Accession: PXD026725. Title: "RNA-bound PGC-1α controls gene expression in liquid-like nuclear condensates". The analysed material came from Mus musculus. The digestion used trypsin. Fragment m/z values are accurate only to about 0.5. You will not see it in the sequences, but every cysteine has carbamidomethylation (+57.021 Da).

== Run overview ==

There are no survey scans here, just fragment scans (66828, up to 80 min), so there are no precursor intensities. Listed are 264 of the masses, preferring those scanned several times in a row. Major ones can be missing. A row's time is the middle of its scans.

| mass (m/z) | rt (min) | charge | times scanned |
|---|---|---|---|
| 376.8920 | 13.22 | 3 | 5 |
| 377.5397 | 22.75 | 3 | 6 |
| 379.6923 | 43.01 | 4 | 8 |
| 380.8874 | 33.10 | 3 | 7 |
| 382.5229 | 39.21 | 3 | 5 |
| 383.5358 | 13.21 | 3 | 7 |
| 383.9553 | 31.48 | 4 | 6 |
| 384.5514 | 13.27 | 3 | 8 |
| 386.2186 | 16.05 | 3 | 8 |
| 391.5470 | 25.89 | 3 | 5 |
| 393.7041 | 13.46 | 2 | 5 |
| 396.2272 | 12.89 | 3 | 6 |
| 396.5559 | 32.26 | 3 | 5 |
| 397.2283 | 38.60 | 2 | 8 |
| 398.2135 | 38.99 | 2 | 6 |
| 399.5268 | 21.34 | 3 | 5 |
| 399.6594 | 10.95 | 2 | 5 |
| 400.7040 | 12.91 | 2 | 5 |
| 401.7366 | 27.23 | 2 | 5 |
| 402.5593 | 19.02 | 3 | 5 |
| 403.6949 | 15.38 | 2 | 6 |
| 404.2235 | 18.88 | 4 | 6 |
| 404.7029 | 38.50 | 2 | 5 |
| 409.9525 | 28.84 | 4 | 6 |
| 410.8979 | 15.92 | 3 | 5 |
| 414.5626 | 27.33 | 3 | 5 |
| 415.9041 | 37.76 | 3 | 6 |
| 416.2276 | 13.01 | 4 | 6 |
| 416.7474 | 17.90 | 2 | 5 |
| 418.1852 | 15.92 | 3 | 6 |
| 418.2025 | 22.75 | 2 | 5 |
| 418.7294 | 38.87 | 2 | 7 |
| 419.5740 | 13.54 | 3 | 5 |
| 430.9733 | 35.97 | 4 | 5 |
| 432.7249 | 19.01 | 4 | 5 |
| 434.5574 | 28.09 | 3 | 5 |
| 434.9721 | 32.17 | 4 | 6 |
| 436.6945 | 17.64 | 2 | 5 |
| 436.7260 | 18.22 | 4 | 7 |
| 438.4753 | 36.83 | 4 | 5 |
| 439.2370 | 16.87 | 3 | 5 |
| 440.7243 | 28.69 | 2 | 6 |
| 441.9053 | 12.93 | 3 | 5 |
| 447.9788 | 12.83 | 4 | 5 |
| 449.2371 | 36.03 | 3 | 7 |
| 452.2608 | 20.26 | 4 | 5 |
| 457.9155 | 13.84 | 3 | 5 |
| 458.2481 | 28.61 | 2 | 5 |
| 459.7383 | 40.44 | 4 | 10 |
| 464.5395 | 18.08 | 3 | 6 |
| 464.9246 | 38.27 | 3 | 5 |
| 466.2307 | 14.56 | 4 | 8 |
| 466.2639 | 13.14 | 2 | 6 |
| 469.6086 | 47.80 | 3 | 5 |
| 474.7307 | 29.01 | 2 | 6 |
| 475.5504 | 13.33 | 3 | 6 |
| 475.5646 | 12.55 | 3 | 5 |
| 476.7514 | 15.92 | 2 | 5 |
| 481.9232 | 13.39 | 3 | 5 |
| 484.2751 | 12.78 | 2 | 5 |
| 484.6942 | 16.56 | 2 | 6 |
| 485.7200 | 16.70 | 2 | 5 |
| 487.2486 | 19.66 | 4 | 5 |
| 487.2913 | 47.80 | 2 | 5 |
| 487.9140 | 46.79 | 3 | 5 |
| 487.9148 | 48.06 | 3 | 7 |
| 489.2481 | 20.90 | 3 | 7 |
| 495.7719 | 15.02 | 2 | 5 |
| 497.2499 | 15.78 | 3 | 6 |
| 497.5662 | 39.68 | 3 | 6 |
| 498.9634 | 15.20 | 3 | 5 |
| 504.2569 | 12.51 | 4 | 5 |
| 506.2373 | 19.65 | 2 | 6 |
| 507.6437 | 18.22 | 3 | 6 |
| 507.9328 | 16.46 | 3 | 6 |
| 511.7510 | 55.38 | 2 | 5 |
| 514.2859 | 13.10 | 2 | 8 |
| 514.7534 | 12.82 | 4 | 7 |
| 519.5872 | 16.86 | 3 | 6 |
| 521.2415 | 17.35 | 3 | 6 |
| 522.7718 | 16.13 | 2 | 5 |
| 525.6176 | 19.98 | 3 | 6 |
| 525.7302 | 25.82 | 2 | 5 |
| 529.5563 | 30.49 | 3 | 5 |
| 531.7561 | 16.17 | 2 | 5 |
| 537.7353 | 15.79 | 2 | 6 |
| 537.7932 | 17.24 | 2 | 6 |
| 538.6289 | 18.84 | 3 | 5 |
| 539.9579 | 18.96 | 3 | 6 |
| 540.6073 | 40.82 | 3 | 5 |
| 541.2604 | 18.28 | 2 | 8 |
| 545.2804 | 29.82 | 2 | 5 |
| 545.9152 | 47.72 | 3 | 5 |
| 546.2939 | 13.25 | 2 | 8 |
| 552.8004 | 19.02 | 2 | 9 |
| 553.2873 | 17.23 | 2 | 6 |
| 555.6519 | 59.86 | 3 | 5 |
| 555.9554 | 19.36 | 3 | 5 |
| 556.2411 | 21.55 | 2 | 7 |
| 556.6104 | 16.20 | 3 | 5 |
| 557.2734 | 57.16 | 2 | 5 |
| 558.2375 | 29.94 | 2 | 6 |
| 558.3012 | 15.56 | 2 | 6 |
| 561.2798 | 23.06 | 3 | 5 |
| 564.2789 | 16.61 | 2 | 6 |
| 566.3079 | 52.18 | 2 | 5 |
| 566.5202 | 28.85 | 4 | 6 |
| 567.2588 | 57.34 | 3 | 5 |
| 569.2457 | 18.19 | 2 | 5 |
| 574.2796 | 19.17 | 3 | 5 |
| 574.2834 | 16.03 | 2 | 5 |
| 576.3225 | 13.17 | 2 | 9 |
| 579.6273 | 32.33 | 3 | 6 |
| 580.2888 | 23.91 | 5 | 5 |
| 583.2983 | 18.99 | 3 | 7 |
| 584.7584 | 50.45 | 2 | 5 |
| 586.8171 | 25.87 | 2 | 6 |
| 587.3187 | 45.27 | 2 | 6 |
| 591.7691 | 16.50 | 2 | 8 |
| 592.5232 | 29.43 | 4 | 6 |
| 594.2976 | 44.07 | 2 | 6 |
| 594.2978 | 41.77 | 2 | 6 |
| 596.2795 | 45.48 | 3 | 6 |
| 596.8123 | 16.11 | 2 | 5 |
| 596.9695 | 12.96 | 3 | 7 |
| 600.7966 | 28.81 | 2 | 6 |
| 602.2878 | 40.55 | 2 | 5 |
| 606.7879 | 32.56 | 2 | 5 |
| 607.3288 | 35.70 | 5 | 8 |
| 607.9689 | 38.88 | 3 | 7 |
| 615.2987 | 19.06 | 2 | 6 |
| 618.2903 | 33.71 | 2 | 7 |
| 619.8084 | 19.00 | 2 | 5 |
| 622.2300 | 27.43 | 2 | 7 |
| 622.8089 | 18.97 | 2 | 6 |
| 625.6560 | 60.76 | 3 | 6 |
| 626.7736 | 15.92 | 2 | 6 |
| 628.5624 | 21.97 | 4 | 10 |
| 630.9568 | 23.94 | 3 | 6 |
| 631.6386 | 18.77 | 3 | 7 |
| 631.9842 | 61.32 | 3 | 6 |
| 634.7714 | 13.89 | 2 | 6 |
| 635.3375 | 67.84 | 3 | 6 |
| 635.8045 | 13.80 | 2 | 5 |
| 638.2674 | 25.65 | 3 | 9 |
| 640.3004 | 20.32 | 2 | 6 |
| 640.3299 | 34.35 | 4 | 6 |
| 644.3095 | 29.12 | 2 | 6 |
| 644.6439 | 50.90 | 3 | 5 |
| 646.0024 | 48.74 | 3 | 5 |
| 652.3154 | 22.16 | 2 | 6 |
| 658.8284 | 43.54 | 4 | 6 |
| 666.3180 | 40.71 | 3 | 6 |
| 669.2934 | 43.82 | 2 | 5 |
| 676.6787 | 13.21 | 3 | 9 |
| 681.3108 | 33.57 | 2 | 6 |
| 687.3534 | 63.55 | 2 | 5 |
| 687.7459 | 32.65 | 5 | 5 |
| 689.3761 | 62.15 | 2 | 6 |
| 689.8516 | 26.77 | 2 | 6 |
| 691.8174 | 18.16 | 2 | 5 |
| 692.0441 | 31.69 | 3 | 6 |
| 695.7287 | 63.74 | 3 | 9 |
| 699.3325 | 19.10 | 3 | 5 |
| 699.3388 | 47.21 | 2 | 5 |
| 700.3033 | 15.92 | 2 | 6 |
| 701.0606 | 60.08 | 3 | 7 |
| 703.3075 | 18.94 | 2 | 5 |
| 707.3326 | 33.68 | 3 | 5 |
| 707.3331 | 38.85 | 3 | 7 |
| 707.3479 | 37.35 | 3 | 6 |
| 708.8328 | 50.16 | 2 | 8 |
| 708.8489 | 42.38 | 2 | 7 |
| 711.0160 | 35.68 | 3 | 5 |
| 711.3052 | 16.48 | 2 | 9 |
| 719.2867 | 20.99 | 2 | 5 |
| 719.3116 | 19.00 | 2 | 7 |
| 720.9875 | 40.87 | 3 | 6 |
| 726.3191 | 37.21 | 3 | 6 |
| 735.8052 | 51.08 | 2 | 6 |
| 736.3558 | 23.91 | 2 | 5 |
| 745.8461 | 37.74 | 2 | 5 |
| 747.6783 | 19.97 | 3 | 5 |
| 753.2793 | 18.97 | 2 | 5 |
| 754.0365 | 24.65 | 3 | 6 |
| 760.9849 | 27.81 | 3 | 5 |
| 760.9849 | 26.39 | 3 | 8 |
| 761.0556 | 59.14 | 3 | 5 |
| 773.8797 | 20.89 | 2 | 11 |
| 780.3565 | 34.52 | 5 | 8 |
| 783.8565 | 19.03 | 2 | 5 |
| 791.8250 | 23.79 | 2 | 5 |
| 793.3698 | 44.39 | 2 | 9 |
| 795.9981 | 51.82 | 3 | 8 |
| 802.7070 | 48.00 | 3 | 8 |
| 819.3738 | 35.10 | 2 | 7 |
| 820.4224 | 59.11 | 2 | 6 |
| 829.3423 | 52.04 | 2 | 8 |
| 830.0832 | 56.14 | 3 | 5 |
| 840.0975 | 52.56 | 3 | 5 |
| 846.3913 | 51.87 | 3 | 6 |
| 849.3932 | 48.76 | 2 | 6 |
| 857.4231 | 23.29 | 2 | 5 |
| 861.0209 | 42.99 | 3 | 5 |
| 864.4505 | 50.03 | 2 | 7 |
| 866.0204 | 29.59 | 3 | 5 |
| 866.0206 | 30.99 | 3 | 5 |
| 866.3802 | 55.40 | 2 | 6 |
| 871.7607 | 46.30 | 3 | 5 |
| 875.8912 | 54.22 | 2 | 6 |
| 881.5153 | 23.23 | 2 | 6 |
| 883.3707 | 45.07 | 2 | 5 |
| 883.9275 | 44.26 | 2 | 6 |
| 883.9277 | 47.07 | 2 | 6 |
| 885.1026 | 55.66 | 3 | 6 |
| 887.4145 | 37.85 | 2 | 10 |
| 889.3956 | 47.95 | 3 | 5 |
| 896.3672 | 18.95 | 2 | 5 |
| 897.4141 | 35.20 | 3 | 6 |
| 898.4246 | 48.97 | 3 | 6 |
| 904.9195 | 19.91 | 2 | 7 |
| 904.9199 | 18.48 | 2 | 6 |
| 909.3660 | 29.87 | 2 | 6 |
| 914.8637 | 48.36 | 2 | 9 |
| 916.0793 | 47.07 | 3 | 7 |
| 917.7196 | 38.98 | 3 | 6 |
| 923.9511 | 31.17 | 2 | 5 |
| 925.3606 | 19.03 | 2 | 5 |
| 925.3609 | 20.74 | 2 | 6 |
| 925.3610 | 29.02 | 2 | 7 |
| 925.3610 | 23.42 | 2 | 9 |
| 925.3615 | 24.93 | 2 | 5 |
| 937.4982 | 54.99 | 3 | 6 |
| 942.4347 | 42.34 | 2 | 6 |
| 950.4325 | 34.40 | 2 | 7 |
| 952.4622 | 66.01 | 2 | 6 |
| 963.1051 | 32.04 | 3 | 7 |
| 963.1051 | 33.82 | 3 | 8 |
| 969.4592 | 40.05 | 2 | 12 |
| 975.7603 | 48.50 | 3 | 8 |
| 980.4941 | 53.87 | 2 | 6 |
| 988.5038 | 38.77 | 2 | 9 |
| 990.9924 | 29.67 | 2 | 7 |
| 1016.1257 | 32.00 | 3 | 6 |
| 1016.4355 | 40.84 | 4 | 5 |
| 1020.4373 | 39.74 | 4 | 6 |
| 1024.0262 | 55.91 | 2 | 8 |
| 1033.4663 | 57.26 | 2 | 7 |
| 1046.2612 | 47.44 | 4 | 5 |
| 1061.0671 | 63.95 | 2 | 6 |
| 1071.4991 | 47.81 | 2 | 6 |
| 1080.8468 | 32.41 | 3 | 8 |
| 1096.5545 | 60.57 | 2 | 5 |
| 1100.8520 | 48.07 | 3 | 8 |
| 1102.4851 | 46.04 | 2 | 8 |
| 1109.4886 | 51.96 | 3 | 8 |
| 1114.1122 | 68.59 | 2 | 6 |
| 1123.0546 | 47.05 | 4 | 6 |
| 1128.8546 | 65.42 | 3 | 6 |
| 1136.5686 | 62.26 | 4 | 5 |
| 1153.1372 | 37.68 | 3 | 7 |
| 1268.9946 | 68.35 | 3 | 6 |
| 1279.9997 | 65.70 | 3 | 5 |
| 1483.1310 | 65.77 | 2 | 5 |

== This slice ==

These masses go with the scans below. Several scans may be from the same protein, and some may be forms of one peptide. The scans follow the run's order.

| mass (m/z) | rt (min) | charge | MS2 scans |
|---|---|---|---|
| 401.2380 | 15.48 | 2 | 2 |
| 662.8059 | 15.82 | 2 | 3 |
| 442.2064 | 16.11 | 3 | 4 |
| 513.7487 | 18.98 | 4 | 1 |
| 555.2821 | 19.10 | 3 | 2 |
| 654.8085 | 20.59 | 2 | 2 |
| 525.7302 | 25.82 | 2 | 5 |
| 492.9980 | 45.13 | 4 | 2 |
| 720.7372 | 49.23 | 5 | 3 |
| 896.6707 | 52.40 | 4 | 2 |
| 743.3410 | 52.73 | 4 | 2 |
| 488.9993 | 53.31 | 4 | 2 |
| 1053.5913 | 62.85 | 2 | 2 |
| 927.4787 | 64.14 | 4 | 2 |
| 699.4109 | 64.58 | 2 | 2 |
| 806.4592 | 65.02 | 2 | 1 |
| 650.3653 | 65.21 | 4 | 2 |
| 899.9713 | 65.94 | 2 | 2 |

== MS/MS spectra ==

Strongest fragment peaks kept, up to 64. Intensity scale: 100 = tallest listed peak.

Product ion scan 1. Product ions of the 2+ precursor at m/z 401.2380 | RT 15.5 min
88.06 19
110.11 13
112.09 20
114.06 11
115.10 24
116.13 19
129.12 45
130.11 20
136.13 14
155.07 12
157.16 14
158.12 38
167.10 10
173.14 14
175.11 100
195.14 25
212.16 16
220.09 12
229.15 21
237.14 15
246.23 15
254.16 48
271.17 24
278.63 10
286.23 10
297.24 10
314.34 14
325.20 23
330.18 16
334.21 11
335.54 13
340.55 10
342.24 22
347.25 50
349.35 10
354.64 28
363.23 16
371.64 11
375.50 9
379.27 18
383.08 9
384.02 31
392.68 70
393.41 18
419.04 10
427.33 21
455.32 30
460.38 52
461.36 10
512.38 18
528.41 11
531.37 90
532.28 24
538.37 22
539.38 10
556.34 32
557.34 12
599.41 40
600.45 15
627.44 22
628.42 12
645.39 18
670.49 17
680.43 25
Match: NRAITAR (0.99)
From: Troponin I, fast skeletal muscle (Tnni2, P13412)
Annotated peaks:
175.11	y1
246.23	y2
347.25	y3
460.38	y4
531.37	y5
271.17	b2
342.24	b3
455.32	b4
556.34	b5
627.44	b6
157.16	y1-H2O
158.12	y1-NH3
229.15	y2-NH3
330.18	y3-NH3
670.49	y6-NH3
254.16	b2-NH3
325.20	b3-NH3
538.37	b5-H2O
392.68	p-H2O 2+
461.36	y4 isotope
532.28	y5 isotope
557.34	b5 isotope
628.42	b6 isotope

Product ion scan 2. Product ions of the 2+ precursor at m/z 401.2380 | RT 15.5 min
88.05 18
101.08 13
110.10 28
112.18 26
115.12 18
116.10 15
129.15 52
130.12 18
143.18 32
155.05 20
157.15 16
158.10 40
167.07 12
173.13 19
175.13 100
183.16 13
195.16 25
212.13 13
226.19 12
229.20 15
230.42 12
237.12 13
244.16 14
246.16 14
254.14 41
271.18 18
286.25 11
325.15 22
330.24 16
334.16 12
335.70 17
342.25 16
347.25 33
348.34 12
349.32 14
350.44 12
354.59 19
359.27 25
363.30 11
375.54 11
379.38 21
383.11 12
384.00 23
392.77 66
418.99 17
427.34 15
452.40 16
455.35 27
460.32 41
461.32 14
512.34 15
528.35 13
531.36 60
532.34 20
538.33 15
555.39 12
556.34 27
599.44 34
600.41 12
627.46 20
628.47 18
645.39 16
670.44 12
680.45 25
The same precursor as scan 1 and at about the same time. Shared peaks include scan 1's b4, b5, b6, y1, y2, y3, y4 and y5.
Match: NRAITAR (0.99)
From: Troponin I, fast skeletal muscle (Tnni2, P13412)
Annotated peaks:
175.13	y1
246.16	y2
347.25	y3
460.32	y4
531.36	y5
271.18	b2
342.25	b3
455.35	b4
556.34	b5
627.46	b6
157.15	y1-H2O
158.10	y1-NH3
229.20	y2-NH3
330.24	y3-NH3
670.44	y6-NH3
254.14	b2-NH3
325.15	b3-NH3
538.33	b5-H2O
461.32	y4 isotope
532.34	y5 isotope

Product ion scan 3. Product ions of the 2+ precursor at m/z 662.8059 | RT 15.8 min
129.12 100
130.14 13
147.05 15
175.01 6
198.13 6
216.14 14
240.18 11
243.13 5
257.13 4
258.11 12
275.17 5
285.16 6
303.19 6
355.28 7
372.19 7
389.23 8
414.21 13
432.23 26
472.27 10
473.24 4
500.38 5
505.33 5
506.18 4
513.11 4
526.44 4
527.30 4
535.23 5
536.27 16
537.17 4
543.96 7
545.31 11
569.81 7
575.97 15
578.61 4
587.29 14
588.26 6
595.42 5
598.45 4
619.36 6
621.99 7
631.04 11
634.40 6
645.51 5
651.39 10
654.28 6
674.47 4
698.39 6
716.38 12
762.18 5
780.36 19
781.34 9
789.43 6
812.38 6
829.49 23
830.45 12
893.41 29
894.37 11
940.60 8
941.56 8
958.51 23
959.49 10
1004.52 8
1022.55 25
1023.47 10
Match: SSKELEDM[Oxidation]NQK (0.99)
From: Troponin I, fast skeletal muscle (Tnni2, P13412)
Annotated peaks:
389.23	y3
536.27	y4
651.39	y5
780.36	y6
893.41	y7
1022.55	y8
575.97	y9 2+
619.36	y10 2+
175.01	b2
303.19	b3
432.23	b4
545.31	b5
674.47	b6
789.43	b7
129.12	y1-H2O
257.13	y2-H2O
258.11	y2-NH3
372.19	y3-NH3
1004.52	y8-H2O
285.16	b3-H2O
414.21	b4-H2O
527.30	b5-H2O
147.05	a2 or y1
537.17	y4 isotope
781.34	y6 isotope
894.37	y7 isotope
1023.47	y8 isotope

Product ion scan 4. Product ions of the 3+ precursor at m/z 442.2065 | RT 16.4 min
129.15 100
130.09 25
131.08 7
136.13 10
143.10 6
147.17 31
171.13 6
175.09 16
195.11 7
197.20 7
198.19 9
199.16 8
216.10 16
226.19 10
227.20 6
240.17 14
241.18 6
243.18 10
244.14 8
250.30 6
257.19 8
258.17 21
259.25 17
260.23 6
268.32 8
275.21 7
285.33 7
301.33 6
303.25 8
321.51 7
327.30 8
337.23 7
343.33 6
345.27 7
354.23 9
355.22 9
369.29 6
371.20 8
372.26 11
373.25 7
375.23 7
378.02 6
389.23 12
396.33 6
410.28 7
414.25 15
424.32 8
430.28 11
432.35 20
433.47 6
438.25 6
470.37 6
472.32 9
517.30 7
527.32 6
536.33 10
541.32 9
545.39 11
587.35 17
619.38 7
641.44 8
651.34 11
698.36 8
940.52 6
The same neutral mass as scan 3, at another charge. The peaks in common include that scan's b2, b3, b4, b5, y3, y4, y5 and y10 2+.
Match: SSKELEDM[Oxidation]NQK (0.99)
From: Troponin I, fast skeletal muscle (Tnni2, P13412)
Annotated peaks:
147.17	y1
389.23	y3
536.33	y4
651.34	y5
619.38	y10 2+
175.09	b2
303.25	b3
432.35	b4
545.39	b5
129.15	y1-H2O
257.19	y2-H2O
258.17	y2-NH3
371.20	y3-H2O
372.26	y3-NH3
414.25	b4-H2O
527.32	b5-H2O
433.47	b4 isotope

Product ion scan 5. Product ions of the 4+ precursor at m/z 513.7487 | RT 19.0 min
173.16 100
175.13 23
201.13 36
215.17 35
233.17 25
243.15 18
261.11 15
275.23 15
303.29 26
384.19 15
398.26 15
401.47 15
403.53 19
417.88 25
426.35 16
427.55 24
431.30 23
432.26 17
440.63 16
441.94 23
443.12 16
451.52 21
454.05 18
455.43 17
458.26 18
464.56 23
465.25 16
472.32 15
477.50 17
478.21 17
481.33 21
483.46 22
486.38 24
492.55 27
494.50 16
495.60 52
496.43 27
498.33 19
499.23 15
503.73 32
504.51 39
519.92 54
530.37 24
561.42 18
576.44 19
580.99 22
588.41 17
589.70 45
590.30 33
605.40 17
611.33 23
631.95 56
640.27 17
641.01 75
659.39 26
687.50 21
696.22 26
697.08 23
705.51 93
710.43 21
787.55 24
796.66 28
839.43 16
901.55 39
Match: TVLESGGETGDGDNDTTKKK (0.99)
From: H/ACA ribonucleoprotein complex subunit DKC1 (Dkc1, Q9ESX5)
Annotated peaks:
275.23	y2
403.53	y3
504.51	y4
605.40	y5
503.73	y9 2+
561.42	y10 2+
589.70	y11 2+
201.13	b2
530.37	b5
486.38	y4-H2O
588.41	y5-NH3
173.16	a2

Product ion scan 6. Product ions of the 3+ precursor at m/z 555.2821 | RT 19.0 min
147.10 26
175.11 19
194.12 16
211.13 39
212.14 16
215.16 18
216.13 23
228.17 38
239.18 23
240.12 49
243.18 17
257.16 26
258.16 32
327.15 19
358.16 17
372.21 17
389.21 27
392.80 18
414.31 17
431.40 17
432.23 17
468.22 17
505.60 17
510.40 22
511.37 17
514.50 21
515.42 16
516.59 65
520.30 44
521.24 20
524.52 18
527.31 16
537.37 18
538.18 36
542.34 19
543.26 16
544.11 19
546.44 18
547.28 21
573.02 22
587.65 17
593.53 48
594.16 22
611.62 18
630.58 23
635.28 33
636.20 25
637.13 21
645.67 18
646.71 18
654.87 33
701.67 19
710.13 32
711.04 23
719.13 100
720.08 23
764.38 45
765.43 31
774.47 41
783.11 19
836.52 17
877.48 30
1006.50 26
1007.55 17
Match: VQKSSKELEDMNQK (0.99)
From: Troponin I, fast skeletal muscle (Tnni2, P13412)
Annotated peaks:
147.10	y1
389.21	y3
520.30	y4
635.28	y5
764.38	y6
877.48	y7
1006.50	y8
611.62	y10 2+
654.87	y11 2+
719.13	y12 2+
783.11	y13 2+
228.17	b2
573.02	b10 2+
258.16	y2-NH3
372.21	y3-NH3
211.13	b2-NH3
521.24	y4 isotope
1007.55	y8 isotope

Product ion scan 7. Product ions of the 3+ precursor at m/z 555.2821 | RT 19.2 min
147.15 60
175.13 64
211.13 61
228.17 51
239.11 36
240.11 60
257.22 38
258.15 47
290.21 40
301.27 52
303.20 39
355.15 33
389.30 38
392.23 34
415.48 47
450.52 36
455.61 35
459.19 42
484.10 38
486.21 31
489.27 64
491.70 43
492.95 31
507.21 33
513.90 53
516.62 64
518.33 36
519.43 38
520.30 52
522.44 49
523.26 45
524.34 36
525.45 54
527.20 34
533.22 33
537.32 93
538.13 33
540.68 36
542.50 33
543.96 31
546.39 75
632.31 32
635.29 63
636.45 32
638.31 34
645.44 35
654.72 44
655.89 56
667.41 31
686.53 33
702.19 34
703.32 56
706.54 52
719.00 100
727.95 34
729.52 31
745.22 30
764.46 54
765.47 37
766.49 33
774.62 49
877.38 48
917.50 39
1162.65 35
Same precursor as scan 6 and at about the same time. Recurring here: that scan's y1, y3, y4, y5, y6, y7, y11 2+ and y12 2+.
Match: VQKSSKELEDMNQK (0.99)
From: Troponin I, fast skeletal muscle (Tnni2, P13412)
Annotated peaks:
147.15	y1
389.30	y3
520.30	y4
635.29	y5
764.46	y6
877.38	y7
654.72	y11 2+
719.00	y12 2+
228.17	b2
638.31	b11 2+
257.22	y2-H2O
636.45	y5 isotope

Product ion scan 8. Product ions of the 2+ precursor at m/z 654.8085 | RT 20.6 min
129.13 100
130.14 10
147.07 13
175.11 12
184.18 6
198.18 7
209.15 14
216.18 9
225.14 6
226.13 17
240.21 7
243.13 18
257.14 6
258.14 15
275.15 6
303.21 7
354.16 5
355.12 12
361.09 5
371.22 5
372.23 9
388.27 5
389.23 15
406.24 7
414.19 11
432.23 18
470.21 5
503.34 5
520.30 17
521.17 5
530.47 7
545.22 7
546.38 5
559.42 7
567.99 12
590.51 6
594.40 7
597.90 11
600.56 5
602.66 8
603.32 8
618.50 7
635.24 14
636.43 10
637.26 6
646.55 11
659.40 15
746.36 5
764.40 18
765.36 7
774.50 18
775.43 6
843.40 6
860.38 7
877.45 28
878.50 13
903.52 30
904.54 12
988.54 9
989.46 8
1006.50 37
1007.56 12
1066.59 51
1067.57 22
Compared with scan 3, this peptide measures about 15.99 Da lighter. The peaks in common include that scan's b2, b3, b4, b5 and y3. Moved by the same mass: scan 3's y4 to 520.30, y5 to 635.24, y6 to 764.40, y7 to 877.45, y8 to 1006.50.
Match: SSKELEDMNQK (0.99)
From: Troponin I, fast skeletal muscle (Tnni2, P13412)
Annotated peaks:
389.23	y3
520.30	y4
635.24	y5
764.40	y6
877.45	y7
1006.50	y8
567.99	y9 2+
175.11	b2
303.21	b3
432.23	b4
545.22	b5
129.13	y1-H2O
257.14	y2-H2O
258.14	y2-NH3
371.22	y3-H2O
372.23	y3-NH3
503.34	y4-NH3
746.36	y6-H2O
860.38	y7-NH3
988.54	y8-H2O
414.19	b4-H2O
147.07	a2 or y1
521.17	y4 isotope
765.36	y6 isotope
878.50	y7 isotope
1007.56	y8 isotope

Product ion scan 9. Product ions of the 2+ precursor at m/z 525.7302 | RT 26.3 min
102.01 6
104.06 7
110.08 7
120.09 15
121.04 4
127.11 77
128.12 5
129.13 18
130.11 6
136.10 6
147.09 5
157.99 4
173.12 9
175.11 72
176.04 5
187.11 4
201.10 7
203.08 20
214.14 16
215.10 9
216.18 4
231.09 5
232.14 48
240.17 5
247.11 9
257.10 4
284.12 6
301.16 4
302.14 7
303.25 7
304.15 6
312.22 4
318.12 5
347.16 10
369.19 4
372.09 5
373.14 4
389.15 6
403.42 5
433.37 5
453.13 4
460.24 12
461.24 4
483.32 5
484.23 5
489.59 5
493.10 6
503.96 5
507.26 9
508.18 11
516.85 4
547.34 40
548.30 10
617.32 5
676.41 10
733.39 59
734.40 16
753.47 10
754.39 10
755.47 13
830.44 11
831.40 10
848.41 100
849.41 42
Match: not identified

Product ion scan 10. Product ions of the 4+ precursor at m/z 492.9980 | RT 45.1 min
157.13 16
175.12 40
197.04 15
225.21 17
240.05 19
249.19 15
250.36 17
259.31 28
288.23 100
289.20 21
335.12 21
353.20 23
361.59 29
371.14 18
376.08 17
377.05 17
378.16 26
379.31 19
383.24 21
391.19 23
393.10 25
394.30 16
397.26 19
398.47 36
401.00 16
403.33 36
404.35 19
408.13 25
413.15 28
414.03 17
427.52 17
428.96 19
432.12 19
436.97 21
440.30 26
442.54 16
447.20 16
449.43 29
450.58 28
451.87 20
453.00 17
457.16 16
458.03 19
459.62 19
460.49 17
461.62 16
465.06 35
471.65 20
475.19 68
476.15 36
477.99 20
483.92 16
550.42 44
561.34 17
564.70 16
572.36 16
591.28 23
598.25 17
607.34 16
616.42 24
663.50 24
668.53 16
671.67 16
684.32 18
Match: SSKELEDM[Oxidation]NQKLFDLR (0.99)
From: Troponin I, fast skeletal muscle (Tnni2, P13412)
Annotated peaks:
288.23	y2
403.33	y3
550.42	y4
663.50	y5
157.13	b2-H2O or y1-H2O
175.12	b2 or y1

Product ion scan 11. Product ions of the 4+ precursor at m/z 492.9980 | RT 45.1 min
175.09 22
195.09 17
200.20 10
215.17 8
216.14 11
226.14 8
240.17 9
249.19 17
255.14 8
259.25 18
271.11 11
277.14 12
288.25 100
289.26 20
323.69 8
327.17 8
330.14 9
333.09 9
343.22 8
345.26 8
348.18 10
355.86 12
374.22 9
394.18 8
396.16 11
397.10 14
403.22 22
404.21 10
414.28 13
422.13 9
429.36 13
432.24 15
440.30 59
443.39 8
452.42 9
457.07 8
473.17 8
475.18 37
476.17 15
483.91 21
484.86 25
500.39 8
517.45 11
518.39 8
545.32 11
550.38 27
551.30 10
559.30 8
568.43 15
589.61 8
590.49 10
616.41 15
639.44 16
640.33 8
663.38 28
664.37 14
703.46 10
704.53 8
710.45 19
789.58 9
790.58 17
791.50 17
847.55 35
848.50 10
The same precursor as scan 10 and at about the same time. Shared peaks include that scan's y2, y3, y4 and y5.
Match: SSKELEDM[Oxidation]NQKLFDLR (0.99)
From: Troponin I, fast skeletal muscle (Tnni2, P13412)
Annotated peaks:
288.25	y2
403.22	y3
550.38	y4
663.38	y5
791.50	y6
432.24	b4
545.32	b5
589.61	b10 2+
710.45	b12 2+
175.09	y1 or b2
551.30	y4 isotope
664.37	y5 isotope

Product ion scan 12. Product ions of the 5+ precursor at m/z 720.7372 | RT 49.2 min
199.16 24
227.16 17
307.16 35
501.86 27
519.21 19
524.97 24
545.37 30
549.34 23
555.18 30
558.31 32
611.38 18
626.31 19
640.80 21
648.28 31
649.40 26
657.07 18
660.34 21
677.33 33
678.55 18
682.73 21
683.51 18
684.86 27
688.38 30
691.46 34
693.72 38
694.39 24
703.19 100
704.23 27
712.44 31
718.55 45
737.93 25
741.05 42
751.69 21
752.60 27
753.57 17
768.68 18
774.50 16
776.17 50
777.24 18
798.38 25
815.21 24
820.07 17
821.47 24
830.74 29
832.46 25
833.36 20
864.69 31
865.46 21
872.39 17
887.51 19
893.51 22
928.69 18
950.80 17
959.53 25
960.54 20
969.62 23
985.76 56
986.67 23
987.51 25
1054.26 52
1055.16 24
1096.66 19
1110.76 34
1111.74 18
Match: RESEKENYLSEHCPPLHIPGSM[Oxidation]SEVQELCK (0.90)
From: Troponin I, fast skeletal muscle (Tnni2, P13412)
Annotated peaks:
307.16	y2
549.34	y4
677.33	y5
776.17	y6
872.39	y15 2+
969.62	y17 2+
751.69	b12 2+
928.69	b15 2+
985.76	b16 2+
1054.26	b17 2+
703.19	b17 3+
1110.76	b18 2+
777.24	y6 isotope

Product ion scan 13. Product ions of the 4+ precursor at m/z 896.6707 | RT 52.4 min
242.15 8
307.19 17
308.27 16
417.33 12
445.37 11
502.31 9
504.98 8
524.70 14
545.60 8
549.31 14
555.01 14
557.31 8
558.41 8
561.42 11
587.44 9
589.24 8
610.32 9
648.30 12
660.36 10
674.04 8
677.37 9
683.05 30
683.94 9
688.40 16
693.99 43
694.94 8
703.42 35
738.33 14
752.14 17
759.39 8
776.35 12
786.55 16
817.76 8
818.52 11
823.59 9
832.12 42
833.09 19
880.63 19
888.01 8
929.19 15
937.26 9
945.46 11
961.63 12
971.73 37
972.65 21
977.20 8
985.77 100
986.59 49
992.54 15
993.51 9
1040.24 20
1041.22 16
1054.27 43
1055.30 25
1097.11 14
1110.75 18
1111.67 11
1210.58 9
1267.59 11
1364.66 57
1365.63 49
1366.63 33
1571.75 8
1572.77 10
Compared with scan 12, the neutral mass is about 16.00 Da lighter. Shared peaks include that scan's b12 2+, b17 2+, b17 3+, b18 2+, y2, y4, y5 and y6. Shifted by that mass, divided by the ion's charge: that scan's y17 2+ to 961.63.
Match: RESEKENYLSEHCPPLHIPGSMSEVQELCK (0.99)
From: Troponin I, fast skeletal muscle (Tnni2, P13412)
Annotated peaks:
307.19	y2
549.31	y4
677.37	y5
776.35	y6
992.54	y8
1210.58	y10
1267.59	y11
1364.66	y12
683.05	y12 2+
961.63	y17 2+
502.31	b4
752.14	b12 2+
832.12	b13 2+
880.63	b14 2+
929.19	b15 2+
1054.27	b17 2+
703.42	b17 3+
1110.75	b18 2+
660.36	y5-NH3
985.77	b16 2+ or y25 3+
993.51	y8 isotope

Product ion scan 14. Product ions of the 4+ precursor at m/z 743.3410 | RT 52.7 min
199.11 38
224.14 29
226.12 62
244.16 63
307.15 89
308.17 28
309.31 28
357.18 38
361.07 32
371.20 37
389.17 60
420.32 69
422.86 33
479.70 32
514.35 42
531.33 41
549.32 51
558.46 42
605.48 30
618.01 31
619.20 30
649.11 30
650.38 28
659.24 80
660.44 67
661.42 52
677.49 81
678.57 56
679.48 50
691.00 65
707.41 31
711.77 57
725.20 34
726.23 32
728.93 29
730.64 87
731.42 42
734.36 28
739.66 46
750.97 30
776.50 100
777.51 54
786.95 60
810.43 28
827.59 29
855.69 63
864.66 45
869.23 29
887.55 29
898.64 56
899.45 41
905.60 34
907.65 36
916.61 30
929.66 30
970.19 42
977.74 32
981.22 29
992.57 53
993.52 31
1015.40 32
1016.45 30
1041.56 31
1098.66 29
Relative to scan 12, the neutral mass is about 629.31 Da lighter. Shared peaks include scan 12's y2, y4, y5 and y6. Moved by the same mass, divided by the ion's charge: that scan's b17 2+ to 739.66 (b12 2+ here).
Match: ENYLSEHCPPLHIPGSM[Oxidation]SEVQELCK (0.98)
From: Troponin I, fast skeletal muscle (Tnni2, P13412)
Annotated peaks:
307.15	y2
420.32	y3
549.32	y4
677.49	y5
776.50	y6
905.60	y7
992.57	y8
691.00	y12 2+
244.16	b2
739.66	b12 2+
916.61	b16 2+
887.55	y7-H2O
981.22	b17-H2O 2+
777.51	y6 isotope
993.52	y8 isotope

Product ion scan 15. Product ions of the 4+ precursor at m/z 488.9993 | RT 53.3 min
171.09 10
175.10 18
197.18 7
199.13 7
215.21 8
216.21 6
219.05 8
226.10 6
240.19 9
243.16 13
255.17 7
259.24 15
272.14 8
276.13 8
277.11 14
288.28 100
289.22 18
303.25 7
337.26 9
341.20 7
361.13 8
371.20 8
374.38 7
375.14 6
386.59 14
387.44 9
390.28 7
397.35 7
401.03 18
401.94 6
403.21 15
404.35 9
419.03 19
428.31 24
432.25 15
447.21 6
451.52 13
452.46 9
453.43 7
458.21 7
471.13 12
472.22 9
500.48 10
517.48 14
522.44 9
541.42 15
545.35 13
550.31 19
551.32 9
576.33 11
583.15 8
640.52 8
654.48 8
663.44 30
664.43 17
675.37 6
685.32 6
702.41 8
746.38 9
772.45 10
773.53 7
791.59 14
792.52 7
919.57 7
Against scan 10, this peptide measures about 15.99 Da lighter. The peaks in common include that scan's y2, y3, y4 and y5.
Match: SSKELEDMNQKLFDLR (0.99)
From: Troponin I, fast skeletal muscle (Tnni2, P13412)
Annotated peaks:
288.28	y2
403.21	y3
550.31	y4
663.44	y5
791.59	y6
919.57	y7
517.48	y8 2+
640.52	y10 2+
303.25	b3
432.25	b4
545.35	b5
702.41	b12 2+
175.10	b2 or y1
551.32	y4 isotope
664.43	y5 isotope
792.52	y6 isotope

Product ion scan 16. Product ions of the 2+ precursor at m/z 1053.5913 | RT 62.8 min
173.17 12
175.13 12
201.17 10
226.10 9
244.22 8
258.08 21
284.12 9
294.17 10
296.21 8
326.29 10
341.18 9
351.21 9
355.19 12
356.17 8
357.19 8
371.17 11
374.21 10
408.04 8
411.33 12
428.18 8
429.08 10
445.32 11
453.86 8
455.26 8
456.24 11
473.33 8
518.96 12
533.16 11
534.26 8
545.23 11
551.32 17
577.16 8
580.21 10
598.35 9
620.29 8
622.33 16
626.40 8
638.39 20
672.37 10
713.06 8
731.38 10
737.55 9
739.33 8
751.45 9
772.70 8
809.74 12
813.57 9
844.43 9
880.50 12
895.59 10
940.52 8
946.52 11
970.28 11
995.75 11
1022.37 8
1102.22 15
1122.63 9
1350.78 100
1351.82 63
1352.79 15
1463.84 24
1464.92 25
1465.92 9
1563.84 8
Match: VTGQSAVLPCVVSGLPAPVVR (0.90)
From: Neogenin (Neo1, P97798)
Annotated peaks:
175.13	y1
638.39	y6
751.45	y7
895.59	y9
1350.78	y13
1463.84	y14
201.17	b2
258.08	b3
473.33	b5
355.19	y3-H2O
620.29	y6-H2O
455.26	b5-H2O
456.24	b5-NH3
626.40	b7-NH3
739.33	b8-NH3
173.17	a2
445.32	a5
1351.82	y13 isotope
1464.92	y14 isotope

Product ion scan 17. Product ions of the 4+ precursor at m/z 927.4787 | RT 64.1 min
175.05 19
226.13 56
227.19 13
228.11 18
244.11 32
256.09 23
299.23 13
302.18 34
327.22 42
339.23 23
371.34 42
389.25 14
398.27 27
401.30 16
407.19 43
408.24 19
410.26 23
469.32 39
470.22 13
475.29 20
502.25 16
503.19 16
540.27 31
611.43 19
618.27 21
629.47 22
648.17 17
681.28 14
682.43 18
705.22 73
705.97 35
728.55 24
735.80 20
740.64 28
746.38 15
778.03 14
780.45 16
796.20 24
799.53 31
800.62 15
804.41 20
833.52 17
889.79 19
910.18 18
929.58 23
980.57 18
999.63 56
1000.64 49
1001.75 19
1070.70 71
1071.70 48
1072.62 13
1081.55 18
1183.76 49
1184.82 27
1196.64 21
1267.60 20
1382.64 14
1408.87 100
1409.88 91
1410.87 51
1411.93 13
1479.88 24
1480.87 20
Match: QDYIDYSDSGKNTLVTEAVQAPQLAAEAVNVIKR (0.90)
From: H/ACA ribonucleoprotein complex subunit DKC1 (Dkc1, Q9ESX5)
Annotated peaks:
175.05	y1
629.47	y5
728.55	y6
799.53	y7
999.63	y9
1070.70	y10
1183.76	y11
1408.87	y13
705.22	y13 2+
1479.88	y14
740.64	y14 2+
804.41	y15 2+
889.79	y17 2+
244.11	b2
407.19	b3
398.27	y3-H2O
611.43	y5-H2O
226.13	b2-H2O
389.25	b3-H2O
502.25	b4-H2O
503.19	b4-NH3
618.27	b5-NH3
780.45	b6-H2O
800.62	y7 isotope
1071.70	y10 isotope
1184.82	y11 isotope
1409.88	y13 isotope
1480.87	y14 isotope

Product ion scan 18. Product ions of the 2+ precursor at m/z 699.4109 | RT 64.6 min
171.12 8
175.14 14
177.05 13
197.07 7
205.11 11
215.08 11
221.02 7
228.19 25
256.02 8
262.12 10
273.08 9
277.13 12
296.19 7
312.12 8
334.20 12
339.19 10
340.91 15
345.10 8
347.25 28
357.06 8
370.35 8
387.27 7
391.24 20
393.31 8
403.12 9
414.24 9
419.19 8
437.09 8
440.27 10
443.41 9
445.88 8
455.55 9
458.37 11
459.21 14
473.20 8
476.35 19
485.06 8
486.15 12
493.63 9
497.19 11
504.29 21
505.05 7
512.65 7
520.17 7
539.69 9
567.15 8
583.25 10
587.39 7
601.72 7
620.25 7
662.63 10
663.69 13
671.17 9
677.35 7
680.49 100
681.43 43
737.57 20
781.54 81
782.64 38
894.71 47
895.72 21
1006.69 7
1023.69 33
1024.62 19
Match: no confident match

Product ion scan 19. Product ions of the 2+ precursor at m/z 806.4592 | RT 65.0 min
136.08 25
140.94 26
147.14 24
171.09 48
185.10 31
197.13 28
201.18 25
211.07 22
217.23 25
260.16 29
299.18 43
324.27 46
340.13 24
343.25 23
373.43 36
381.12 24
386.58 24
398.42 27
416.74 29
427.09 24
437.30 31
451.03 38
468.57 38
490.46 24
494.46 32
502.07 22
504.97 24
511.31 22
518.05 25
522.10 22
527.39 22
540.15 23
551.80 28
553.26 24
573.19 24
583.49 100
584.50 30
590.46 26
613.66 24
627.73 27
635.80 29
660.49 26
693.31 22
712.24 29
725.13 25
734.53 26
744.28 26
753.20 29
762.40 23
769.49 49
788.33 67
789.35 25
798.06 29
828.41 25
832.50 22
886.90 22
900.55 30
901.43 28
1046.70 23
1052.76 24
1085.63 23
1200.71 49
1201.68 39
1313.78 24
Match: VAQLDTSQWPLLLK (0.99)
From: H/ACA ribonucleoprotein complex subunit DKC1 (Dkc1, Q9ESX5)
Annotated peaks:
147.14	y1
260.16	y2
373.43	y3
583.49	y5
769.49	y6
1085.63	y9
1200.71	y10
1313.78	y11
171.09	b2
299.18	b3
527.39	b5
584.50	y5 isotope
1201.68	y10 isotope

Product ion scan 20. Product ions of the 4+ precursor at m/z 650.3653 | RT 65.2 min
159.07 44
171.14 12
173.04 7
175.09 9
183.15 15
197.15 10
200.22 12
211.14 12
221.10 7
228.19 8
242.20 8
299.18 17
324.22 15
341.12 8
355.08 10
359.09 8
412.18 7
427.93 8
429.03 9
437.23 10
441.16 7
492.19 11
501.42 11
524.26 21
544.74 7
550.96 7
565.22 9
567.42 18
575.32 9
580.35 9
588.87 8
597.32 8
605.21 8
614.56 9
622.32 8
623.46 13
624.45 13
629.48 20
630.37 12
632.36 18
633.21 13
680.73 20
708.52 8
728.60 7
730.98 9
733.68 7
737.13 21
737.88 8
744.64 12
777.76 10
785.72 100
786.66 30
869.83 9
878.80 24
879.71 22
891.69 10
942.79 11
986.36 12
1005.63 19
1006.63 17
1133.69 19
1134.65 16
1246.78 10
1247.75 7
Relative to scan 19, this peptide measures about 986.53 Da heavier. Recurring here: scan 19's b2 and b3. Shifted by that mass: that scan's y1 to 1133.69 (y9 here), y2 to 1246.78 (y10 here).
Match: VAQLDTSQWPLLLKNFDKLNVR (0.99)
From: H/ACA ribonucleoprotein complex subunit DKC1 (Dkc1, Q9ESX5)
Annotated peaks:
175.09	y1
501.42	y4
629.48	y5
891.69	y7
1005.63	y8
1133.69	y9
567.42	y9 2+
1246.78	y10
680.73	y11 2+
737.13	y12 2+
785.72	y13 2+
524.26	y13 3+
878.80	y14 2+
942.79	y15 2+
986.36	y16 2+
171.14	b2
299.18	b3
412.18	b4
733.68	b13 2+
737.88	b19 3+
159.07	Imm-W
1134.65	y9 isotope
1247.75	y10 isotope

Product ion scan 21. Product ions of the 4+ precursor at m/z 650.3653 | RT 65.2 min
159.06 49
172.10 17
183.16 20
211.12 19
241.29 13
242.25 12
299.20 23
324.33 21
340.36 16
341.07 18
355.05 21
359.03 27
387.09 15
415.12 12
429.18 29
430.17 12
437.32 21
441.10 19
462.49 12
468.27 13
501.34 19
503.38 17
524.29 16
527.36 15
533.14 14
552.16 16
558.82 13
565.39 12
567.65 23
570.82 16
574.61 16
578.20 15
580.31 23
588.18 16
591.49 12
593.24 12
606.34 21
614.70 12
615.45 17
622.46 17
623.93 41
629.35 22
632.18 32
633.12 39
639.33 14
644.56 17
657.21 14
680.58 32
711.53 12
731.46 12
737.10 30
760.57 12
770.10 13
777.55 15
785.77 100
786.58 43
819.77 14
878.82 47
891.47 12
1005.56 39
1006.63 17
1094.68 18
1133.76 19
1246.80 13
Same precursor as scan 20 and at about the same time. The peaks in common include that scan's y8, y9, y10, y11 2+, y12 2+, y13 2+, y13 3+ and y14 2+.
Match: VAQLDTSQWPLLLKNFDKLNVR (0.99)
From: H/ACA ribonucleoprotein complex subunit DKC1 (Dkc1, Q9ESX5)
Annotated peaks:
501.34	y4
629.35	y5
891.47	y7
1005.56	y8
503.38	y8 2+
1133.76	y9
1246.80	y10
623.93	y10 2+
680.58	y11 2+
737.10	y12 2+
785.77	y13 2+
524.29	y13 3+
878.82	y14 2+
299.20	b3
527.36	b5
159.06	Imm-W
1006.63	y8 isotope

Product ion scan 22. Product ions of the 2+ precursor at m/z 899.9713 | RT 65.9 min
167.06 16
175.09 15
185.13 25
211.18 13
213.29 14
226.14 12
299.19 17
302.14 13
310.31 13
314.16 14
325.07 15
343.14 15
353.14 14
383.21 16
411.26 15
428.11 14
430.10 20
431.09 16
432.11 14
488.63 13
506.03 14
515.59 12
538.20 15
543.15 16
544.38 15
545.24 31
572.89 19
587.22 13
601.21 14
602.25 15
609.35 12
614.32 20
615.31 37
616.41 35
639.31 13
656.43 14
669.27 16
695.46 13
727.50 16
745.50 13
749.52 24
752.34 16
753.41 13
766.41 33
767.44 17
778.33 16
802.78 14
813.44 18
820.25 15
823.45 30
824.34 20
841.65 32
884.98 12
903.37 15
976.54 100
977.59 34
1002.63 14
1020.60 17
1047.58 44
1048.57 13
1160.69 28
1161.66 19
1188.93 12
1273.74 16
Match: DPPSELLAPLPPYFSR (0.99)
From: Mitochondrial mRNA pseudouridine synthase Rpusd3 (Rpusd3, Q14AI6)
Annotated peaks:
175.09	y1
669.27	y5
766.41	y6
976.54	y8
1047.58	y9
1160.69	y10
1273.74	y11
745.50	y13 2+
639.31	b6
752.34	b7
823.45	b8
185.13	a2
767.44	y6 isotope
824.34	b8 isotope
977.59	y8 isotope
1048.57	y9 isotope
1161.66	y10 isotope

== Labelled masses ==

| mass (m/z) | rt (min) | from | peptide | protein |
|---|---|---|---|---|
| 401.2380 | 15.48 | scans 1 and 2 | NRAITAR | Tnni2 |
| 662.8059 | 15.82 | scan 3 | SSKELEDM[Oxidation]NQK | Tnni2 |
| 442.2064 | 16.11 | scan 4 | SSKELEDM[Oxidation]NQK | Tnni2 |
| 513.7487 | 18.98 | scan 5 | TVLESGGETGDGDNDTTKKK | Dkc1 |
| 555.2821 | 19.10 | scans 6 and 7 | VQKSSKELEDMNQK | Tnni2 |
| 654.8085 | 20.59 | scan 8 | SSKELEDMNQK | Tnni2 |
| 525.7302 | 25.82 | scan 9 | not assigned | - |
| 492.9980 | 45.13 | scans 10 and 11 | SSKELEDM[Oxidation]NQKLFDLR | Tnni2 |
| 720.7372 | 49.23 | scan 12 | RESEKENYLSEHCPPLHIPGSM[Oxidation]SEVQELCK | Tnni2 |
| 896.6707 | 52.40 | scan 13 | RESEKENYLSEHCPPLHIPGSMSEVQELCK | Tnni2 |
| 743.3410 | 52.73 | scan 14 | ENYLSEHCPPLHIPGSM[Oxidation]SEVQELCK | Tnni2 |
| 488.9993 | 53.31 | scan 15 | SSKELEDMNQKLFDLR | Tnni2 |
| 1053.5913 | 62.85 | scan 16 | VTGQSAVLPCVVSGLPAPVVR | Neo1 |
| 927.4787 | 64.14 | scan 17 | QDYIDYSDSGKNTLVTEAVQAPQLAAEAVNVIKR | Dkc1 |
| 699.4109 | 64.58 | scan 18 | not assigned | - |
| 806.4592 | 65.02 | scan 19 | VAQLDTSQWPLLLK | Dkc1 |
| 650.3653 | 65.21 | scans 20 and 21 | VAQLDTSQWPLLLKNFDKLNVR | Dkc1 |
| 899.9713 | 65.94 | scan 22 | DPPSELLAPLPPYFSR | Rpusd3 |

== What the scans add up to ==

- Scans 1, 2, 3, 4, 6, 7, 8, 10, 11, 12, 13, 14 and 15: 6 peptides of Troponin I, fast skeletal muscle (Tnni2, P13412). These scans cover residues 8-14, 37-66 and 86-104 of its 182 residues.
- Scans 5, 17, 19, 20 and 21: 4 peptides of H/ACA ribonucleoprotein complex subunit DKC1 (Dkc1, Q9ESX5). These scans cover residues 44-65, 414-447 and 477-496 of its 509 residues.